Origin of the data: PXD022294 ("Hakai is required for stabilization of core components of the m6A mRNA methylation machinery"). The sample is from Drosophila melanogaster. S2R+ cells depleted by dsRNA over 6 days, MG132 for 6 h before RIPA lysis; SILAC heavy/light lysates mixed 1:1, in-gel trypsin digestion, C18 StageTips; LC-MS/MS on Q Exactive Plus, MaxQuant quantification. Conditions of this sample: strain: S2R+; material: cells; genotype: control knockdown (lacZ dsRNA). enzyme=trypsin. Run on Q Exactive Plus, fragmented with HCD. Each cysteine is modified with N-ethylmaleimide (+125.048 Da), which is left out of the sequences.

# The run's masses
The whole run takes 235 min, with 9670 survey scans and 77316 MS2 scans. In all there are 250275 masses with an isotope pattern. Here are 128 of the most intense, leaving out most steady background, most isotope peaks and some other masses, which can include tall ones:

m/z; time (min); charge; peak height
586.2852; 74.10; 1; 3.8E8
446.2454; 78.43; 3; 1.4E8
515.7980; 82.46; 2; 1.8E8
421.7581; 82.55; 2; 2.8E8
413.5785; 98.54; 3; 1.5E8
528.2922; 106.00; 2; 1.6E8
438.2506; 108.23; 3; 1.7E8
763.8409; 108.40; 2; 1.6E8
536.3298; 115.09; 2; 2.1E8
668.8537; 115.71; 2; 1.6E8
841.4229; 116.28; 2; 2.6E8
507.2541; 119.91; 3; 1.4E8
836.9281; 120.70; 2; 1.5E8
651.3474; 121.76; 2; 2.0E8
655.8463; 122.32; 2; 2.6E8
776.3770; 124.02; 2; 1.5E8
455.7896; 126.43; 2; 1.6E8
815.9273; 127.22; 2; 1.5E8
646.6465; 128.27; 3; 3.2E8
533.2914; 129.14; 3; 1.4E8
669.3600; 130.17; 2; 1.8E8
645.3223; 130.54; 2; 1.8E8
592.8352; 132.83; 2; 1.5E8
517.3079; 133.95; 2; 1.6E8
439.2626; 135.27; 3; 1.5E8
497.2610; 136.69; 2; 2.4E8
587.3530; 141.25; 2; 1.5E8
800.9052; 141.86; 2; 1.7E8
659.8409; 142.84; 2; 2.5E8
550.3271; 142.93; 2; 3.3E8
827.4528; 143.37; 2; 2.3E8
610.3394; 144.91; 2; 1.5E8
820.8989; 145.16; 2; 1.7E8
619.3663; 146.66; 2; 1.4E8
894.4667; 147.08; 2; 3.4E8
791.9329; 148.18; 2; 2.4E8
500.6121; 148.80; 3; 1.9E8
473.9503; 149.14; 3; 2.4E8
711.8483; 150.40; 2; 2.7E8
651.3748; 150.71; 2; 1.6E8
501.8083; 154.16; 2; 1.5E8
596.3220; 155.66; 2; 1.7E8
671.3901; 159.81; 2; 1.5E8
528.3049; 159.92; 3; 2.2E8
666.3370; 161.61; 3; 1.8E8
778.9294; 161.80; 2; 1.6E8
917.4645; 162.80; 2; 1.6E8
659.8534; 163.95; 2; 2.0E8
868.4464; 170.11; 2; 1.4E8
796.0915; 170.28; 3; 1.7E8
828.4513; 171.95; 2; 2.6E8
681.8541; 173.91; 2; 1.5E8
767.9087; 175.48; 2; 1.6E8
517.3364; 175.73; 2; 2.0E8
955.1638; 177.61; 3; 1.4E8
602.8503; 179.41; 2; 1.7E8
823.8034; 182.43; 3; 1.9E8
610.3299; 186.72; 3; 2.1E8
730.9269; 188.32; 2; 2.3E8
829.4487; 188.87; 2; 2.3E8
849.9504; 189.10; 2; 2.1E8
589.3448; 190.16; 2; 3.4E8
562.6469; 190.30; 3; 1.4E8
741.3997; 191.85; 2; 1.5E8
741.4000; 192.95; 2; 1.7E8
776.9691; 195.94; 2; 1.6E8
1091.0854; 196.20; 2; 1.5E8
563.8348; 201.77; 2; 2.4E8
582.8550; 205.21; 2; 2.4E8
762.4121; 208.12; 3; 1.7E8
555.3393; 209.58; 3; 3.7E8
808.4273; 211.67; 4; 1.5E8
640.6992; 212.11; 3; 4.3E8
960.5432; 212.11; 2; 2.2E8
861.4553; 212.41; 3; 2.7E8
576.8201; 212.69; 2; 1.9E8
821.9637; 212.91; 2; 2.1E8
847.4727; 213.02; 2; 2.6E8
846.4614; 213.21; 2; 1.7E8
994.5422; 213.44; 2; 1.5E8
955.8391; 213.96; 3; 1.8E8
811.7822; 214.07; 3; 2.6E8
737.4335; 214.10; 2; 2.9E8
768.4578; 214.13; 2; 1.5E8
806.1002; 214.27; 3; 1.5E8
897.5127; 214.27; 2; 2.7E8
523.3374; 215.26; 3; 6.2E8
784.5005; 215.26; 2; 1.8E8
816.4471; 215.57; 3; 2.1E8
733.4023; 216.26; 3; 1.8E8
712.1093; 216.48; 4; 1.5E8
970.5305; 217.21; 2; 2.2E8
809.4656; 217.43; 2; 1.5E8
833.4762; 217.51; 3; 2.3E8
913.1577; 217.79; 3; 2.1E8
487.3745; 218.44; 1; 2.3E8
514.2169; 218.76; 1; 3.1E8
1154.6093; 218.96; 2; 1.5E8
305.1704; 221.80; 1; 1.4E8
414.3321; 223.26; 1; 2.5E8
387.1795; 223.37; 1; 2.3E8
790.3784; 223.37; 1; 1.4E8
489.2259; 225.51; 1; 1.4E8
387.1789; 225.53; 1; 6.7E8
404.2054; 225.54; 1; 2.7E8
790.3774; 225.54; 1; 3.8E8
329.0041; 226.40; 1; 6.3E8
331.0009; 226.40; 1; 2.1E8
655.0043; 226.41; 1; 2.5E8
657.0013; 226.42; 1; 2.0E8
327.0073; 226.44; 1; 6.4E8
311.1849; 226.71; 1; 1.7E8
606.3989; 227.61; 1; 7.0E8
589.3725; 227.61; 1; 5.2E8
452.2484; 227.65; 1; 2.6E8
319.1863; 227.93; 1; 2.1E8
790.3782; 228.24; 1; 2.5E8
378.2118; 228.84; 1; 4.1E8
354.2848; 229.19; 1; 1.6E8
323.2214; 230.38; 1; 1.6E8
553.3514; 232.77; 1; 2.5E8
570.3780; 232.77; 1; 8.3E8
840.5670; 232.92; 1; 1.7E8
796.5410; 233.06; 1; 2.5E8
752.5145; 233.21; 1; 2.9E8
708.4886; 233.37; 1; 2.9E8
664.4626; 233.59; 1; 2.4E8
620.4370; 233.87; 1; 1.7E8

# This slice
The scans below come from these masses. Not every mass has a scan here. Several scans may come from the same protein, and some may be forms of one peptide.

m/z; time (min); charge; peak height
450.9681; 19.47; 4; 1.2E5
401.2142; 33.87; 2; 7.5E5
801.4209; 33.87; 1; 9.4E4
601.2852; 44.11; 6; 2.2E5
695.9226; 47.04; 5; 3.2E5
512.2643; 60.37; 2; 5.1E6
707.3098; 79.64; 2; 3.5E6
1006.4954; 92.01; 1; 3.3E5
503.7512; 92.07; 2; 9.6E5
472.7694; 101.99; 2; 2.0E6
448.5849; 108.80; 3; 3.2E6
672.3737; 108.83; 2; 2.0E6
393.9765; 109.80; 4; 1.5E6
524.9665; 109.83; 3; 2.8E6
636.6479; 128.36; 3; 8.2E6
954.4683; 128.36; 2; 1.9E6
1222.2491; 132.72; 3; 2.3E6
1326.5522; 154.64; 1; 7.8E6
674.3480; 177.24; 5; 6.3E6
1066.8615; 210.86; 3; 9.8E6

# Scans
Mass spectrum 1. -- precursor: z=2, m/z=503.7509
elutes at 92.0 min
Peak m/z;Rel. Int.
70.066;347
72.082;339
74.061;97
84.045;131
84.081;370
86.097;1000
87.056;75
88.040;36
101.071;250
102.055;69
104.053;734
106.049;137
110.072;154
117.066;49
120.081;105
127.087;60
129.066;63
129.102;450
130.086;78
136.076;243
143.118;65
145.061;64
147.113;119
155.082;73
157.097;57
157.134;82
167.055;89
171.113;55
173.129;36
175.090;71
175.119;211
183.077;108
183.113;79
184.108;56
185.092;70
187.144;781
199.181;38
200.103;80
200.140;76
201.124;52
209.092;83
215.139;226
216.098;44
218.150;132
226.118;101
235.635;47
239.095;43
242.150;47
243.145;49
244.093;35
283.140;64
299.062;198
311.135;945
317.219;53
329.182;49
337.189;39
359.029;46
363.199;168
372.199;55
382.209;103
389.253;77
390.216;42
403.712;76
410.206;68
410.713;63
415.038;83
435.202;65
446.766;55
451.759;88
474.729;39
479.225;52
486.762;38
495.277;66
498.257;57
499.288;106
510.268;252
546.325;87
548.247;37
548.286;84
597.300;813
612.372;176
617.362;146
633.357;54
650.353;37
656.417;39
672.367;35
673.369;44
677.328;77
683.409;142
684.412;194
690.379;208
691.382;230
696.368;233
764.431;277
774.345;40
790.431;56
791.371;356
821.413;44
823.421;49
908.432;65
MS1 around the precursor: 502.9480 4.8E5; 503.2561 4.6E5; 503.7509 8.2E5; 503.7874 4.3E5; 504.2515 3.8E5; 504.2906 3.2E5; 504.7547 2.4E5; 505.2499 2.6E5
Explained peaks:
y1 +R 175.12
y3 +ST 363.20
y4 +F 510.27
y5 +S 597.30
y6 +V 696.37
b2 +[Gln->pyro-Glu]-QA 183.08
b3 +Q 311.14
b4 +V 410.21
y7-H2O++ 403.71
b5-H2O 479.23
a1 84.05
a2 155.08
a3 283.14
a4 382.21
imm. V 72.08
imm. T 74.06
imm. Q 101.07
imm. F 120.08
Best match: [Gln->pyro-Glu]-QAQVSFSTR
Estimated probability: 99%
Also possible: none close

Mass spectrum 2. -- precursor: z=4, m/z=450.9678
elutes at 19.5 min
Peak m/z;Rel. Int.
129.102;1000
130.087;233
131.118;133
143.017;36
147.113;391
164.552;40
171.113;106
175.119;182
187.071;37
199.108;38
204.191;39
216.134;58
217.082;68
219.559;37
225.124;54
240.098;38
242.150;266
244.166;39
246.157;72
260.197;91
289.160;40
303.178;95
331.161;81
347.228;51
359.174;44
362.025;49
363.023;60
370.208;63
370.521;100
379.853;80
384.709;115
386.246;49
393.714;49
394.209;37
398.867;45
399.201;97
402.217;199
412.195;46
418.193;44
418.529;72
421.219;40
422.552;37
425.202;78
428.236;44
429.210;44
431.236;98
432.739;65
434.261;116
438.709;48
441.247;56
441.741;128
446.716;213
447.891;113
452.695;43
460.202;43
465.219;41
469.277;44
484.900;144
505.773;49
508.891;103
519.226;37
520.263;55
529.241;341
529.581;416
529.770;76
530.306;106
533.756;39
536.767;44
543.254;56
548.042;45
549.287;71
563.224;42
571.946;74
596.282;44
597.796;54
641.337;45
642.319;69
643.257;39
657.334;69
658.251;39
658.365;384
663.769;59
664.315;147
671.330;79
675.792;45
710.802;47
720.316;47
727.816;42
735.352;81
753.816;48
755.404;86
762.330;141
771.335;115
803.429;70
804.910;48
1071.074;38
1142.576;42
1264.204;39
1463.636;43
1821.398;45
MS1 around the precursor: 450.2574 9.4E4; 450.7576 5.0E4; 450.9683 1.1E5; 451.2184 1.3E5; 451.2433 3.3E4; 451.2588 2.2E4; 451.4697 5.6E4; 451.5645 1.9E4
Explained peaks:
y1 +K 147.11
y2 +L 260.20
y3 +S 347.23
y4 +S 434.26
y5 +D 549.29
y6 +D 664.32
y7 +A 735.35
y11++ 597.80
y11+++ 398.87
y12++ +F 671.33
y12+++ 447.89
y14+++ +DE 529.24
y15+++ +K 571.95
y15++++ 429.21
b2 +SK 216.13
b3 +D 331.16
b4 +E 460.20
b9++ 533.76
b10+++ +A 379.85
b11+++ +D 418.19
b13++ +DS 727.82
b14++ +S 771.34
y1-H2O 129.10
y1-NH3 130.09
y7-H2O++ 359.17
y10-H2O++ 520.26
b2-NH3 199.11
b12-NH3++ 675.79
b14-H2O++ 762.33
precursor-NH3++++ 446.72
Best match: SKDEFHKGHADDSSLK
Estimated probability: 99%
Also possible: none close

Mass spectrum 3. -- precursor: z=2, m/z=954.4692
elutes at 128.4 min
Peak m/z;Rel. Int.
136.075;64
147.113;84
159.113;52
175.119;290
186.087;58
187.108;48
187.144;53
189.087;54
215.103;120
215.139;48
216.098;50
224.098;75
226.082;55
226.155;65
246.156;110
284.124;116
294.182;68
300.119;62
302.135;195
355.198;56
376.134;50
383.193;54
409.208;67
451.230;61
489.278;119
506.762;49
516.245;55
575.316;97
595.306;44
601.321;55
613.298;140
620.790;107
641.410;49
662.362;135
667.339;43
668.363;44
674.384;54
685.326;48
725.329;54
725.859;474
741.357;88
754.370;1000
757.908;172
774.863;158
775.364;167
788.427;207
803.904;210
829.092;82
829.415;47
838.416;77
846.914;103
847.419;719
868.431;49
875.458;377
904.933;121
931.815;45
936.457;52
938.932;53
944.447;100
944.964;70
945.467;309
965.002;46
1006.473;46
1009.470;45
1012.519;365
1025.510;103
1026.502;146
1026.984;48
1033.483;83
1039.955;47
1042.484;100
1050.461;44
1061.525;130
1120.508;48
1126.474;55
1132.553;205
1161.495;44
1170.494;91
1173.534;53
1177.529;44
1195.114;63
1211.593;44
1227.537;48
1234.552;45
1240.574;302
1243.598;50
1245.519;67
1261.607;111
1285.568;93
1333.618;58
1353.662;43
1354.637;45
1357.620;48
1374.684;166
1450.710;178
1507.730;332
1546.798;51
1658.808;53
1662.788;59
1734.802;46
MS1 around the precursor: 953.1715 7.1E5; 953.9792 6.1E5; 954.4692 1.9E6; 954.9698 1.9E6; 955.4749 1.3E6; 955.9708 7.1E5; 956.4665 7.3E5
Explained peaks:
y1 +R 175.12
y2 +A 246.16
y5 +SEL 575.32
y6 +V 674.38
y8 +GG 788.43
y9 +S 875.46
y10 +H 1012.52
y10++ 506.76
y11 +C 1240.57
y11++ 620.79
y12 +L 1353.66
y13 +P 1450.71
y13++ 725.86
y14 +G 1507.73
y14++ 754.37
y15++ +V 803.90
y16++ +S 847.42
y17++ +D 904.93
b2 +VD 215.10
b3 +S 302.14
b7 668.36
b9 +CH 1033.48
b10 +S 1120.51
b11 +G 1177.53
b12 +G 1234.55
b13 +V 1333.62
b16 +SEL 1662.79
y16-H2O++ 838.42
b3-H2O 284.12
b4-H2O 383.19
a2 187.11
precursor-H2O++ 945.47
Best match: VDSVGPLCHSGGVSELAR
Estimated probability: 99%
Also possible: none close

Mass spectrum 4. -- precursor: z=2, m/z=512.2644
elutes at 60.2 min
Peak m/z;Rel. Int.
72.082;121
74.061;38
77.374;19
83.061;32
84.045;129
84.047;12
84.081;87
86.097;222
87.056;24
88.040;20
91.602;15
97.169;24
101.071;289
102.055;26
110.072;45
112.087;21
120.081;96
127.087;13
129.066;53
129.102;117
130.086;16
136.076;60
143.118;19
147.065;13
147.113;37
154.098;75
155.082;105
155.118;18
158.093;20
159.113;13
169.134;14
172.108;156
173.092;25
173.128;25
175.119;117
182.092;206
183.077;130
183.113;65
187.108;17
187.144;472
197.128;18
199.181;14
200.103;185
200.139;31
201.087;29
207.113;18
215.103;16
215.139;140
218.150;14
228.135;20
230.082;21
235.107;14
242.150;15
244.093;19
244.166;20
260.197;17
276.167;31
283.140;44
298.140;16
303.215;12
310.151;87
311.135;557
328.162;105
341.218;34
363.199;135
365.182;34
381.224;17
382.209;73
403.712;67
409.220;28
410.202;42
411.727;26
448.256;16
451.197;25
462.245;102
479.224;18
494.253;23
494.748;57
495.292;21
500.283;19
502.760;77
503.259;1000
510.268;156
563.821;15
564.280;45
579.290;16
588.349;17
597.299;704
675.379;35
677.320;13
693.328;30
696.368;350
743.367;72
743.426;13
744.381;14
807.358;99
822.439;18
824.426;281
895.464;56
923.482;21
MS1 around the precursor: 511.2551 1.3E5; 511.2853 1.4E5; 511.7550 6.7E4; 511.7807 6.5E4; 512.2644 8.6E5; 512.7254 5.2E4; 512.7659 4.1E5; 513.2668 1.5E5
Relative to scan 1, this peptide measures about 17.03 Da heavier. The peaks in common include that scan's y1, y3, y4, y5 and y6. Moved by the same mass: that scan's b2 to 200.10, b3 to 328.16.
Explained peaks:
y1 +R 175.12
y2 +T 276.17
y3 +S 363.20
y4 +F 510.27
y5 +S 597.30
y6 +V 696.37
y7 +Q 824.43
y8 +A 895.46
b2 +QA 200.10
b3 +Q 328.16
y1-NH3 158.09
y5-H2O 579.29
y7-H2O++ 403.71
b2-H2O 182.09
b2-NH3 183.08
b3-H2O 310.15
b3-NH3 311.14
b4-H2O 409.22
b4-NH3 410.20
a1 101.07
a2 172.11
precursor-H2O++ 503.26
internal-VS-CO 159.11
internal-VS 187.11
internal-QV-CO 200.14
internal-SF-CO 207.11
internal-QV 228.14
internal-SF 235.11
imm. V 72.08
imm. T 74.06
imm. Q-NH3 84.05
imm. R-NH3 112.09
imm. F 120.08
Best match: QAQVSFSTR
Estimated probability: 99%
Also possible: none close

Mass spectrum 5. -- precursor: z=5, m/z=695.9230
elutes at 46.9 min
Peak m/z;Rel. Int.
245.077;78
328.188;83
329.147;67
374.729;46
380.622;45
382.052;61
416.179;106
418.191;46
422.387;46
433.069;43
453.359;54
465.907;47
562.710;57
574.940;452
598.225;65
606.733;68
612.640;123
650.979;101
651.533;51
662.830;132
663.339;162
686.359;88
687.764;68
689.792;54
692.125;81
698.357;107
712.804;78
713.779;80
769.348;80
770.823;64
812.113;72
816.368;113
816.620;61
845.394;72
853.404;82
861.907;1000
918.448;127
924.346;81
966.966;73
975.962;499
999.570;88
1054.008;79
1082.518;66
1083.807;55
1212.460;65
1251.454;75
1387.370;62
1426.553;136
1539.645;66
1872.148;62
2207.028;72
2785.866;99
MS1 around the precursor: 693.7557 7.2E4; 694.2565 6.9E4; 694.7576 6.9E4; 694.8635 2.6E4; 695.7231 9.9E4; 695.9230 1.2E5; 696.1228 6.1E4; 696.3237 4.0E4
Explained peaks:
y12++ 662.83
y13++ +A 698.36
y13+++ 465.91
y16++ +PDD 861.91
y16+++ 574.94
y17++ +L 918.45
y17+++ 612.64
y18++ +D 975.96
y18+++ 650.98
y20++ +GV 1054.01
y21++ +G 1082.52
b3 +VID 328.19
b15++ 712.80
y16-NH3++ 853.40
y18-H2O++ 966.97
precursor-NH3^5 692.13
internal-DE 245.08
internal-GGVD 329.15
Best match: VIDEENGHGNASSGGVDLPDDAHGSHSQAHAHKK via the M+2 peak
Estimated probability: 85%
Also possible: none close

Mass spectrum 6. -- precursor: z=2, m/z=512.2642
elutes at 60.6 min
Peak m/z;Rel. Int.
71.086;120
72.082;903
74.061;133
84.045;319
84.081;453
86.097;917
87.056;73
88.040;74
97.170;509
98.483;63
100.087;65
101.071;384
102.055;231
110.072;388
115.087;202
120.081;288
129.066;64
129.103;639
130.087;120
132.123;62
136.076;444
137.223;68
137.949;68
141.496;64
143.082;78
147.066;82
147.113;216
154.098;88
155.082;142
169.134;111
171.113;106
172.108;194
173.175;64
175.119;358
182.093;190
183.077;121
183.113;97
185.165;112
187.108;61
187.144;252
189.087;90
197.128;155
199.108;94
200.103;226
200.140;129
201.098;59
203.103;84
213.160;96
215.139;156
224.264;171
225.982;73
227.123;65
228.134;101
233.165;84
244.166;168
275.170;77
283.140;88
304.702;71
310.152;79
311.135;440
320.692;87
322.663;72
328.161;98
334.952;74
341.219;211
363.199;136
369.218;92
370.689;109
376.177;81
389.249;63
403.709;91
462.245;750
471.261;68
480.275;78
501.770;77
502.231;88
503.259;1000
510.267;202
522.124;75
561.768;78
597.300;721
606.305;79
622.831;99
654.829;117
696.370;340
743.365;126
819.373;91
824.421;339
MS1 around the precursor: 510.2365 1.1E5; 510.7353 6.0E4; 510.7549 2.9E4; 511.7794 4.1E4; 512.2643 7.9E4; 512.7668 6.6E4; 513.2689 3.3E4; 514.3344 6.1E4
Same precursor as scan 4 and at about the same time. The peaks in common include that scan's b2, b3, y1, y3, y4, y5, y6 and y7.
Explained peaks:
y1 +R 175.12
y3 +ST 363.20
y4 +F 510.27
y5 +S 597.30
y6 +V 696.37
y7 +Q 824.42
b2 +QA 200.10
b3 +Q 328.16
y7-H2O++ 403.71
b2-H2O 182.09
b2-NH3 183.08
b3-H2O 310.15
b3-NH3 311.14
a1 101.07
a2 172.11
precursor-H2O++ 503.26
imm. V 72.08
imm. T 74.06
imm. Q-NH3 84.05
imm. F 120.08
Best match: QAQVSFSTR
Estimated probability: 99%
Also possible: none close

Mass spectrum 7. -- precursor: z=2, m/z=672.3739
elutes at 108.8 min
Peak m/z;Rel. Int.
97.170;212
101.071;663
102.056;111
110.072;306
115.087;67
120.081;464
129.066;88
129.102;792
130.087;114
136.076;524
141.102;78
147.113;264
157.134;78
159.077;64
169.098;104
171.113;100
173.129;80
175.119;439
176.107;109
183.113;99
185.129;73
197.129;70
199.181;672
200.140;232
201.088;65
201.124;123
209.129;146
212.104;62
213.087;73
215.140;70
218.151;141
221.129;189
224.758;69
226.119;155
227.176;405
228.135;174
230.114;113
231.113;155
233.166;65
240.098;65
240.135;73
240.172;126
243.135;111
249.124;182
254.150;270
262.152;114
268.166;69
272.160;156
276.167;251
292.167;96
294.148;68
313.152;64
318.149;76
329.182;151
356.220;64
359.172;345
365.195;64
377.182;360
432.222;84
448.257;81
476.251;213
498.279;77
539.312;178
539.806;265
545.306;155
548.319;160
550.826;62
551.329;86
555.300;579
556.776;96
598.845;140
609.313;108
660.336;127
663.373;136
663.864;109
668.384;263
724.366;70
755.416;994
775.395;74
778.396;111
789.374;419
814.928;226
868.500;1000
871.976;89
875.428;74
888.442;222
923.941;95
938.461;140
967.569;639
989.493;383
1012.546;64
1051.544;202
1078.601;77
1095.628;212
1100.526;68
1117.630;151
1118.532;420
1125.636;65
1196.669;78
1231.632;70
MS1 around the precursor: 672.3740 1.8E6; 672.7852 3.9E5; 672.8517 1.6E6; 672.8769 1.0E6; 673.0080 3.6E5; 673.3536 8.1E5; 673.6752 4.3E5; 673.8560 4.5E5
Explained peaks:
y1 +R 175.12
y2 +S 262.15
y4 +HV 498.28
y5 +G 555.30
y6 +I 668.38
y7 +S 755.42
y8 +L 868.50
y9 +V 967.57
y10 +Q 1095.63
y10++ 548.32
y11 +T 1196.67
y11++ 598.85
b2 +FT 249.12
b3 +Q 377.18
b4 +V 476.25
y10-NH3 1078.60
y10-H2O++ 539.31
y10-NH3++ 539.81
b2-H2O 231.11
b3-H2O 359.17
a2 221.13
a4 448.26
precursor-H2O++ 663.37
precursor-NH3++ 663.86
internal-TQV 329.18
imm. Q 101.07
imm. H 110.07
imm. F 120.08
Best match: FTQVLSIGHVSR
Estimated probability: 99%
Also possible: none close
Likely co-fragmented peptide: ILETVEDIQER (2+), giving b2 227.18, b3 356.22, y3 432.22, y4 545.31, y5 660.34, y6 789.37, y7 888.44, y8 989.49, y9 1118.53

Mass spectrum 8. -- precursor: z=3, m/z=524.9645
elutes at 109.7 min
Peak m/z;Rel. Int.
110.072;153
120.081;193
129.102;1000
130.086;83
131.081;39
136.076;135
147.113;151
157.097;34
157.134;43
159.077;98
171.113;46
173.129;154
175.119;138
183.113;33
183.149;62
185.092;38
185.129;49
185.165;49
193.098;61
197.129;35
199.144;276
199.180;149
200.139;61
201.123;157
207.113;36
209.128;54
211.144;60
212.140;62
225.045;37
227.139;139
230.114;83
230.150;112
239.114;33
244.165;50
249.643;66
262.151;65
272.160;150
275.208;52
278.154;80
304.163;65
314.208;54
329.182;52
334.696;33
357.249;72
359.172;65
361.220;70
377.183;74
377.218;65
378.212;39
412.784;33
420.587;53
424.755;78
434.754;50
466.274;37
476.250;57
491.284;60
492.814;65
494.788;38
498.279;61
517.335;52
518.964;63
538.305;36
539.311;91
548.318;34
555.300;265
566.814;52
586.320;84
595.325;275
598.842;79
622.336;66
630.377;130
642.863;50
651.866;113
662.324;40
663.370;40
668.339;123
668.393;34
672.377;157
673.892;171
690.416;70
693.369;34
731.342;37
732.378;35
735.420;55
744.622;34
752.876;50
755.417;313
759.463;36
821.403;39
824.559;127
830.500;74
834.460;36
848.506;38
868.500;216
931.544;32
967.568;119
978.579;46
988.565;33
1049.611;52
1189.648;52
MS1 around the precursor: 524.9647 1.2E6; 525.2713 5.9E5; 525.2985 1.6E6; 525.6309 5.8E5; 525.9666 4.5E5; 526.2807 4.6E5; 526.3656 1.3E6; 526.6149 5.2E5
Compared with scan 7, this peptide measures about 229.14 Da heavier. The peaks in common include that scan's y2, y4, y5, y7, y8, y9, y10++ and y11++.
Explained peaks:
y1 +R 175.12
y2 +S 262.15
y3 +V 361.22
y4 +H 498.28
y4++ 249.64
y5 +G 555.30
y5++ 278.15
y6++ +I 334.70
y7 +S 755.42
y7++ 378.21
y8 +L 868.50
y8++ 434.75
y9 +V 967.57
y10++ +Q 548.32
y11++ +T 598.84
y12++ +F 672.38
y13+++ +K 491.28
b2 +TK 230.15
b3 +F 377.22
y10-H2O++ 539.31
y12-H2O++ 663.37
b2-H2O 212.14
precursor-H2O+++ 518.96
internal-LSI 314.21
internal-TQV 329.18
internal-FTQ-H2O 359.17
internal-FTQ 377.18
internal-FTQV 476.25
imm. H 110.07
imm. F 120.08
Best match: TKFTQVLSIGHVSR
Estimated probability: 99%
Also possible: none close

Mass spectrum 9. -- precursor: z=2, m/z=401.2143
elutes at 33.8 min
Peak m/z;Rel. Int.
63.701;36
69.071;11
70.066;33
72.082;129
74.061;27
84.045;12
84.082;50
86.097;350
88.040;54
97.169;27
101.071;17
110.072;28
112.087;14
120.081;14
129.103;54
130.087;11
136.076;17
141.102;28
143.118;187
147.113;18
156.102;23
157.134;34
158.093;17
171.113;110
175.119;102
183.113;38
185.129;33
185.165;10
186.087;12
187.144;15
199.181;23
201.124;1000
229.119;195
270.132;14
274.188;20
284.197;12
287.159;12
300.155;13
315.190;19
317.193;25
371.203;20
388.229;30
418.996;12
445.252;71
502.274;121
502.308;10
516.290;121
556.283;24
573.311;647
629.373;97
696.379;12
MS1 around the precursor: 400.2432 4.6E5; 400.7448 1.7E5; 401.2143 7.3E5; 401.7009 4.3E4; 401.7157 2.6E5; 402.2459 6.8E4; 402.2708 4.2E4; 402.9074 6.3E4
Explained peaks:
y1 +R 175.12
y2 +V 274.19
y3 +N 388.23
y4 +N 502.27
y5 +A 573.31
y5++ 287.16
b2 +DI 229.12
b3 +A 300.16
y1-NH3 158.09
y3-NH3 371.20
y5-NH3 556.28
a1 88.04
a2 201.12
internal-IA-CO 157.13
internal-IA 185.13
internal-AN 186.09
imm. V 72.08
imm. L/I 86.10
imm. R-NH3 112.09
Best match: DIANNVR
Estimated probability: 98%
Also possible: none close
Likely co-fragmented peptide: AVIAQAAR (2+), giving b2 171.11, b3 284.20, y3 317.19, y4 445.25, y5 516.29, y6 629.37

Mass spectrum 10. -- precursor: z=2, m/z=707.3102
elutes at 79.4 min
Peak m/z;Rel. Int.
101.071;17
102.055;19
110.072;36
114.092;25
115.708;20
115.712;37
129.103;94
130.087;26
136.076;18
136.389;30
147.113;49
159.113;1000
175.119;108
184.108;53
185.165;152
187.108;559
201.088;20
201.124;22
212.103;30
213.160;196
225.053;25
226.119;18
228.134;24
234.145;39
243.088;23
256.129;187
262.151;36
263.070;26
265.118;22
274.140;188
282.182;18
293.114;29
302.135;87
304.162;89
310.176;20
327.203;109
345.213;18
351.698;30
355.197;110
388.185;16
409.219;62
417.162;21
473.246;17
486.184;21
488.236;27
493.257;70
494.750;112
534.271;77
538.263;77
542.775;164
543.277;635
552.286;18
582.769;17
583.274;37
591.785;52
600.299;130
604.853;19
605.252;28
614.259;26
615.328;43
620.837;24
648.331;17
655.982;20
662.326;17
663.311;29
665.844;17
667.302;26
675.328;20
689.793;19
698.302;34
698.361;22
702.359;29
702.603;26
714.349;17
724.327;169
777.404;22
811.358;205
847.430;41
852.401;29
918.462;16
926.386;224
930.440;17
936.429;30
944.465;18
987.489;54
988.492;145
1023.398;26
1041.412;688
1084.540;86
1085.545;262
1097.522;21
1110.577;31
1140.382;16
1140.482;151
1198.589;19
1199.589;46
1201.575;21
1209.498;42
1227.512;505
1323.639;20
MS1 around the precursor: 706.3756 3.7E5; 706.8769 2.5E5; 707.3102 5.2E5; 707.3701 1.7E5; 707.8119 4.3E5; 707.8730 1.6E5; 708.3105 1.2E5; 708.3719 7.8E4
Explained peaks:
y1 +R 175.12
y2 +S 262.15
y3 +F 409.22
y4 +E 538.26
y5 +E 667.30
y6 +G 724.33
y7 +S 811.36
y8 +D 926.39
y9 +D 1041.41
y10 +V 1140.48
y11 +S 1227.51
y11++ 614.26
b2 +SV 187.11
b3 +S 274.14
b5 +VD 488.24
y9-H2O 1023.40
y11-H2O 1209.50
y11-H2O++ 605.25
b3-H2O 256.13
b4-H2O 355.20
a2 159.11
precursor-H2O++ 698.30
internal-SVD 302.14
internal-SVDD 417.16
imm. E 102.06
Best match: SVSVDDSGEEFSR
Estimated probability: 99%
Also possible: none close

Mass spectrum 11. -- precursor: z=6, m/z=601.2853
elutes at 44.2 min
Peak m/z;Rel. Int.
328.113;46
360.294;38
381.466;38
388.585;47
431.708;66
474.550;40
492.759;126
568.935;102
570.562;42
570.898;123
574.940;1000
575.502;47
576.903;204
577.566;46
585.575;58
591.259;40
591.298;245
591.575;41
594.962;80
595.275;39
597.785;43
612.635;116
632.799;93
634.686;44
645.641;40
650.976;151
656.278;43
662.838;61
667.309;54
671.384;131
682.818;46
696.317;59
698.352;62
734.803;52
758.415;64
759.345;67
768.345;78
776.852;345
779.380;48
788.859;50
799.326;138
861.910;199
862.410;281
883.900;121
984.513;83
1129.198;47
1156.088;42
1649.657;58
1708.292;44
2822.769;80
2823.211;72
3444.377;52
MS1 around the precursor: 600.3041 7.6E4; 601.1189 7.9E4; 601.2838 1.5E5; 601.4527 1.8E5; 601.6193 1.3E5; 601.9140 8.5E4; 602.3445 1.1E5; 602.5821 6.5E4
Explained peaks:
y12++ 662.84
y13++ +A 698.35
y16++ +PDD 861.91
y16+++ 574.94
y17+++ +L 612.64
y18+++ +D 650.98
b12++ 632.80
b16++ 776.85
b18++ +VD 883.90
b13-H2O++ 667.31
b16-NH3++ 768.35
internal-PDD 328.11
y16++ isotope 862.41
Best match: KVIDEENGHGNASSGGVDLPDDAHGSHSQAHAHKK via the M+1 peak
Estimated probability: 60%
Also possible: none close

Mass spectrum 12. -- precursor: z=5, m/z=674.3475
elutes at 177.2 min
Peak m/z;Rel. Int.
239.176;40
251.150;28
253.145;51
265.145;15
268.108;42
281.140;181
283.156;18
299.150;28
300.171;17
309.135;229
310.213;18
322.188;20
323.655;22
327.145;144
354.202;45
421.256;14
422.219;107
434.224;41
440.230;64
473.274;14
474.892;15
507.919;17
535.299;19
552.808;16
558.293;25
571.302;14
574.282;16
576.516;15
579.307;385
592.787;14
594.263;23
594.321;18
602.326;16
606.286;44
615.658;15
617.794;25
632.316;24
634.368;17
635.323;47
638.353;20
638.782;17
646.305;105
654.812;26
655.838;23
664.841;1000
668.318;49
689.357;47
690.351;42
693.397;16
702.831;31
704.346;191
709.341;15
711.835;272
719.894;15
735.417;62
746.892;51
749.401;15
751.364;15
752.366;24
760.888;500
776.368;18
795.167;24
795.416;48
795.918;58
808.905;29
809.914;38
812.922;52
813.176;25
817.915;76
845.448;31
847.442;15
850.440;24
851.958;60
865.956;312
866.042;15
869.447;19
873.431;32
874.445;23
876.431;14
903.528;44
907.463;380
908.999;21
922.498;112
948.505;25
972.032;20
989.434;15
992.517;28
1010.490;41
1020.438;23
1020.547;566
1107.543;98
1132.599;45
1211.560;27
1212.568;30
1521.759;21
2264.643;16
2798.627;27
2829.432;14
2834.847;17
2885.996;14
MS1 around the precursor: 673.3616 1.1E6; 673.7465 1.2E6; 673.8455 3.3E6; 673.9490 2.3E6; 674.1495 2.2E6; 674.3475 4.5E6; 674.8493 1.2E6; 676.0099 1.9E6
Explained peaks:
y4 434.22
y6 +PD 646.31
y6++ 323.66
y8 +NL 873.43
y9 +H 1010.49
y10++ +H 574.28
y11++ +S 617.79
y12++ +T 668.32
y13++ +S 711.84
y13+++ 474.89
y14+++ +V 507.92
y15++ +L 817.92
y16++ +L 874.45
y17+++ +P 615.66
b5 632.32
b9 1211.56
b9++ 606.29
b10++ +P 654.81
b11++ +V 704.35
b12++ +L 760.89
b14++ +PL 865.96
b15++ +L 922.50
b16++ +V 972.03
b22+++ 869.45
y13-H2O++ 702.83
y15-H2O++ 808.91
y19-NH3++ 1020.55
internal-PVL 310.21
b9 isotope 1212.57
Best match: FRVNDITCHPVLPLLVSTSHHNLPDSEAK via the M+3 peak
Estimated probability: 99%
Also possible: none close

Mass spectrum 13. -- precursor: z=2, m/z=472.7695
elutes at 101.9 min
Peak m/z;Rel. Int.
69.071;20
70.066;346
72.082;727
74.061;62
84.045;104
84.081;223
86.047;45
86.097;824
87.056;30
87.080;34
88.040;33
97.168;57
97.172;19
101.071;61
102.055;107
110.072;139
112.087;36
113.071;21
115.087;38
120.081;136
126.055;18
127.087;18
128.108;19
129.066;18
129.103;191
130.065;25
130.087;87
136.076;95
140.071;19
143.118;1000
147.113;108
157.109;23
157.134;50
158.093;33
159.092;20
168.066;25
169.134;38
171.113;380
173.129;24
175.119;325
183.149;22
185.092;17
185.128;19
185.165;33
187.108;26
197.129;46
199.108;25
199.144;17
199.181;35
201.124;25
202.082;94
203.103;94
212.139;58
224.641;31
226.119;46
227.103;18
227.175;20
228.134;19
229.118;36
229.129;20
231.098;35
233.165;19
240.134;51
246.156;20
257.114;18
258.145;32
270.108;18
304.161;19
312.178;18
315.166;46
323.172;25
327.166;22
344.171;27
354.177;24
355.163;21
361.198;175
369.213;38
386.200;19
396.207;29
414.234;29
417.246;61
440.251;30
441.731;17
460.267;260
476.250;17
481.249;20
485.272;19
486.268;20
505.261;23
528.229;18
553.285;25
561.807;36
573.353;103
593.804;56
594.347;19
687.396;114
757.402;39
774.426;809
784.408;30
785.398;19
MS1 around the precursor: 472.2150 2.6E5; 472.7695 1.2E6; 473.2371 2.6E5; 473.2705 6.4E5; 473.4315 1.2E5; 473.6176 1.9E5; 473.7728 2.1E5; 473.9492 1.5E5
Explained peaks:
y1 +R 175.12
y2 +W 361.20
y3 +V 460.27
y4 +I 573.35
y5 +N 687.40
y6 +S 774.43
b2 +AV 171.11
b3 +S 258.15
b5 +NI 485.27
y1-H2O 157.11
y1-NH3 158.09
y2-NH3 344.17
y6-NH3 757.40
b3-H2O 240.13
b4-H2O 354.18
b4-NH3 355.16
a2 143.12
internal-VS 187.11
internal-SN 202.08
internal-NI 228.13
internal-SNI 315.17
internal-VSNI 414.23
imm. V 72.08
imm. L/I 86.10
imm. N 87.06
imm. R-NH3 112.09
imm. W 159.09
Best match: AVSNIVWR
Estimated probability: 99%
Also possible: none close

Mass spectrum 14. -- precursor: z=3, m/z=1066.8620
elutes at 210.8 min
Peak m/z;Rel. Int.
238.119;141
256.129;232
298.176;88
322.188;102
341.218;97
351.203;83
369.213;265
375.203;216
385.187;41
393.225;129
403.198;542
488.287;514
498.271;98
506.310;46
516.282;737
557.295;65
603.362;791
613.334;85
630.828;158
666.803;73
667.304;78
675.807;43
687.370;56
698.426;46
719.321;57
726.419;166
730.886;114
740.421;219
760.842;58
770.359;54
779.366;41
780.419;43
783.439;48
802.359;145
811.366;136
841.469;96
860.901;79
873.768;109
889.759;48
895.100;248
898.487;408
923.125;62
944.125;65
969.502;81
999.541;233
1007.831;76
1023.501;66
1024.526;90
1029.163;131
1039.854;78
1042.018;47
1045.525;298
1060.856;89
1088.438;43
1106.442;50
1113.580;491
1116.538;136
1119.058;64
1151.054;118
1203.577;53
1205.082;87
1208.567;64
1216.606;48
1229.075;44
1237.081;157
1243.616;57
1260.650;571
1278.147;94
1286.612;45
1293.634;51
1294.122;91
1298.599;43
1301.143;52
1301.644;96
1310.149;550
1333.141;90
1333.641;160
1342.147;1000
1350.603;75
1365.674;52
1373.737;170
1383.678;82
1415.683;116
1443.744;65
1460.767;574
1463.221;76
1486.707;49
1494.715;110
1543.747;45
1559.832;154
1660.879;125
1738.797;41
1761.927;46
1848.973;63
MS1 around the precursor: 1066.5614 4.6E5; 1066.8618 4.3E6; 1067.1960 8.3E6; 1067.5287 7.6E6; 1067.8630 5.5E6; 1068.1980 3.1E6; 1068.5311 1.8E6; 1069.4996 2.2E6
Explained peaks:
y2 +FR 322.19
y3 +A 393.23
y4 +L 506.31
y5 +P 603.36
y6 +H 740.42
y7 +T 841.47
y8 +G 898.49
y9 +T 999.54
y10 +N 1113.58
y10++ 557.30
y11 +F 1260.65
y11++ 630.83
y12 +L 1373.74
y12++ 687.37
y13 +S 1460.77
y13++ 730.89
y14 +V 1559.83
y14++ 780.42
y15 +T 1660.88
y16 +T 1761.93
y17 +S 1848.97
y19++ +SM[Oxidation] 1042.02
y21++ +AM[Oxidation] 1151.05
y22++ +D 1208.57
y23++ +G 1237.08
y25++ +PL 1342.15
y26++ +F 1415.68
y28++ +SA 1494.72
y29+++ +P 1029.16
b3 +IPS 298.18
b4 +A 369.21
b5 +F 516.28
b6 +P 613.33
b7 +L 726.42
b8 +G 783.44
b10 +DA 969.50
b11 +M[Oxidation] 1116.54
b12 +S 1203.58
b13 +M[Oxidation] 1350.60
b17 1738.80
b25++ 1298.60
y11-NH3 1243.62
y13-NH3 1443.74
y21-CH4SO++ 1119.06
y23-CH4SO++ 1205.08
y25-CH4SO++ 1310.15
y25-H2O++ 1333.14
y25-NH3++ 1333.64
y26-CH4SO++ 1383.68
b4-H2O 351.20
b5-H2O 498.27
b13-CH4SO 1286.61
a4 341.22
a5 488.29
a7 698.43
precursor-CH4SO+++ 1045.53
precursor-H2O+++ 1060.86
internal-PSA-H2O 238.12
internal-PSA 256.13
internal-LFN 375.20
internal-PSAF 403.20
Best match: IPSAFPLGDAM[Oxidation]SM[Oxidation]STTVSLFNTGTHPLAFR
Estimated probability: 98%
Also possible: none close

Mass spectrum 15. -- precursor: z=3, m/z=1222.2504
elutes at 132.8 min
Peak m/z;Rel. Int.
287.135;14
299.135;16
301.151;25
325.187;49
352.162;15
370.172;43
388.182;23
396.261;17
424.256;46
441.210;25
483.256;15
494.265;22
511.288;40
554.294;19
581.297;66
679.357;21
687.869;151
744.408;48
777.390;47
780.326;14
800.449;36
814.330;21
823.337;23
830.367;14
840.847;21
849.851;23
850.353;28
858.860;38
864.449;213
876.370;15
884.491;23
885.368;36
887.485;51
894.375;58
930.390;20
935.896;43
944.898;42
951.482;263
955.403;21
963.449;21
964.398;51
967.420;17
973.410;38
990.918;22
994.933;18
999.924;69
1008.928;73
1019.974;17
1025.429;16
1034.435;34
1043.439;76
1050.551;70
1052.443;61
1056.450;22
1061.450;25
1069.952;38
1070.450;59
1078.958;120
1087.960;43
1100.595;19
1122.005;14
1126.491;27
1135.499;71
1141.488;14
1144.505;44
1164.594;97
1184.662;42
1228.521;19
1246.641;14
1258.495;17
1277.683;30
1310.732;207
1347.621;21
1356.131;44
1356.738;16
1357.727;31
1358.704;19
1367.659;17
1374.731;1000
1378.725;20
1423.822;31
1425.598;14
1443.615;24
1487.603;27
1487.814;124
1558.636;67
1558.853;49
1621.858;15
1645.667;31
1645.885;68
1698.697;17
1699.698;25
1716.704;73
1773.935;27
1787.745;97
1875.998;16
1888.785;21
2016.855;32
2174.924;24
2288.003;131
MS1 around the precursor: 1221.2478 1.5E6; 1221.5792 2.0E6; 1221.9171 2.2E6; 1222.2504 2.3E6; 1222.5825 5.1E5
Explained peaks:
y4 494.27
y5 +S 581.30
y8 +PSV 864.45
y9 +S 951.48
y10 +V 1050.55
y11 +N 1164.59
y12 +L 1277.68
y13 +P 1374.73
y13++ 687.87
y14 +L 1487.81
y14++ 744.41
y15 +A 1558.85
y16 +S 1645.89
y18 +GA 1773.94
b4 301.15
b5 +S 388.18
b11 830.37
b12 +H 967.42
b14 +SS 1141.49
b15 +S 1228.52
b17 +SQ 1443.62
b18 +D 1558.64
b19 +S 1645.67
b19++ 823.34
b20 +A 1716.70
b20++ 858.86
b21 +A 1787.75
b21++ 894.38
b22 +T 1888.79
b22++ 944.90
b23++ +G 973.41
b24 +A 2016.86
b24++ 1008.93
b25++ +S 1052.44
b26 +A 2174.92
b26++ 1087.96
b27 +L 2288.00
b27++ 1144.51
b31++ 1356.13
y8-CH4SO 800.45
y9-CH4SO 887.49
y11-CH4SO 1100.60
y13-CH4SO 1310.73
y13-NH3++ 679.36
y14-CH4SO 1423.82
b5-H2O 370.17
b17-H2O 1425.60
b19-H2O++ 814.33
b20-H2O 1698.70
b20-H2O++ 849.85
b21-H2O++ 885.37
b22-H2O++ 935.90
b23-H2O++ 964.40
b24-H2O++ 999.92
b25-H2O++ 1043.44
b26-H2O++ 1078.96
b27-H2O++ 1135.50
b31-NH3++ 1347.62
internal-AASG 287.14
internal-PLN 325.19
internal-PLNV 424.26
internal-PLNVS 511.29
b20-H2O++ isotope 850.35
b20-H2O isotope 1699.70
Best match: SAAASGGGAAEHSSSSQDSAATGASALPLNVSPSVSM[Oxidation]VTK via the M+3 peak
Estimated probability: 99%
Also possible: none close

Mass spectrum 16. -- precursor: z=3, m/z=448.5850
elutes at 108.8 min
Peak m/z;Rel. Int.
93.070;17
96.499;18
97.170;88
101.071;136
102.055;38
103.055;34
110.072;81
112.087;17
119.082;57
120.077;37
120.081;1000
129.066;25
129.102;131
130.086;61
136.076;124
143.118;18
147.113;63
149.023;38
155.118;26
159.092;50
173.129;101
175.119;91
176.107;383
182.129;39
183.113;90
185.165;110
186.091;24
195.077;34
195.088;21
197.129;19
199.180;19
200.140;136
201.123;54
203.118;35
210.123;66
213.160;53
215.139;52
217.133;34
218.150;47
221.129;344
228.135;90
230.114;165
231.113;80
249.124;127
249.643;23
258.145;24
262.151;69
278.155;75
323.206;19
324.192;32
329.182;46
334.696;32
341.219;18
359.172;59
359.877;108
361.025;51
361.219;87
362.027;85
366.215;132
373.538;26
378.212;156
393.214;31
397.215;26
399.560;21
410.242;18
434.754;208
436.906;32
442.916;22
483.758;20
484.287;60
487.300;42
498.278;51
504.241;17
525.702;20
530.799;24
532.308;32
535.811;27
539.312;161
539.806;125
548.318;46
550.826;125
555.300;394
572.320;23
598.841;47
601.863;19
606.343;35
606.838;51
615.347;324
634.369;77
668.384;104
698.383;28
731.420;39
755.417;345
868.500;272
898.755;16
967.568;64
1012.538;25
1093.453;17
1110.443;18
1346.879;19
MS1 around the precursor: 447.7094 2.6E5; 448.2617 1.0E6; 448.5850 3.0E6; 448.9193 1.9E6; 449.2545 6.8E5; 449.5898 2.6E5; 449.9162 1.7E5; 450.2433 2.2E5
Same neutral mass as scan 7, at another charge and at about the same time. Recurring here: scan 7's y4, y5, y6, y7, y8, y9, y10++ and y11++.
Explained peaks:
y1 +R 175.12
y2 +S 262.15
y3 +V 361.22
y4 +H 498.28
y4++ 249.64
y5 +G 555.30
y5++ 278.16
y6 +I 668.38
y6++ 334.70
y7 +S 755.42
y7++ 378.21
y8 +L 868.50
y8++ 434.75
y9 +V 967.57
y9++ 484.29
y10++ +Q 548.32
y11++ +T 598.84
y11+++ 399.56
b2 +FT 249.12
y10-H2O++ 539.31
y10-NH3++ 539.81
b2-H2O 231.11
b3-H2O 359.17
b9-NH3++ 483.76
a2 221.13
internal-LS-CO 173.13
internal-LS-H2O 183.11
internal-VL-CO 185.17
internal-GH 195.09
internal-QV-CO 200.14
internal-LS 201.12
internal-VL 213.16
internal-QV 228.14
internal-TQ 230.11
internal-SIG 258.15
internal-TQV 329.18
internal-QVL 341.22
imm. Q 101.07
imm. H 110.07
imm. R-NH3 112.09
imm. F 120.08
Best match: FTQVLSIGHVSR
Estimated probability: 99%
Also possible: none close

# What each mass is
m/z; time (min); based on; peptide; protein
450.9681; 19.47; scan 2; SKDEFHKGHADDSSLK; Rbcn-3A
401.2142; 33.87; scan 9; DIANNVR; Rbcn-3A
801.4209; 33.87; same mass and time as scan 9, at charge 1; DIANNVR; Rbcn-3A
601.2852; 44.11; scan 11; KVIDEENGHGNASSGGVDLPDDAHGSHSQAHAHKK via the M+1 peak (uncertain); Rbcn-3A, if the peptide is right
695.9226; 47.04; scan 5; VIDEENGHGNASSGGVDLPDDAHGSHSQAHAHKK via the M+2 peak; Rbcn-3A
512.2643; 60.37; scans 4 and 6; QAQVSFSTR; Rbcn-3A
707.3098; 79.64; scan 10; SVSVDDSGEEFSR; Rbcn-3A
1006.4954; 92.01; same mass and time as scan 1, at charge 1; [Gln->pyro-Glu]-QAQVSFSTR; Rbcn-3A
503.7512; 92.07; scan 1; [Gln->pyro-Glu]-QAQVSFSTR; Rbcn-3A
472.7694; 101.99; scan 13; AVSNIVWR; Rbcn-3A
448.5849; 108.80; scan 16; FTQVLSIGHVSR; Rbcn-3A
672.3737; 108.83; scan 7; FTQVLSIGHVSR; Rbcn-3A
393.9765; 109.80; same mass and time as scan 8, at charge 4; TKFTQVLSIGHVSR; Rbcn-3A
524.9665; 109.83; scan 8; TKFTQVLSIGHVSR; Rbcn-3A
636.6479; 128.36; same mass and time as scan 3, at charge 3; VDSVGPLCHSGGVSELAR; Rbcn-3A
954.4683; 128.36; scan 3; VDSVGPLCHSGGVSELAR; Rbcn-3A
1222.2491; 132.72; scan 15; SAAASGGGAAEHSSSSQDSAATGASALPLNVSPSVSM[Oxidation]VTK via the M+3 peak; Rbcn-3A
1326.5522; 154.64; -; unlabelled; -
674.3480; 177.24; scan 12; FRVNDITCHPVLPLLVSTSHHNLPDSEAK via the M+3 peak; Rbcn-3A
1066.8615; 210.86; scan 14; IPSAFPLGDAM[Oxidation]SM[Oxidation]STTVSLFNTGTHPLAFR; Rbcn-3A

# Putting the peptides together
- Scans 1, 2, 3, 4, 5, 6, 7, 8, 9, 10, 12, 13, 14, 15 and 16: 12 peptides of Rabconnectin-3A (Rbcn-3A, Q9W425). These scans cover residues 264-271, 476-509, 516-528, 622-683, 725-764, 781-794, 800-828 and 877-894 of its 3426 residues. Scan 11 may belong here too.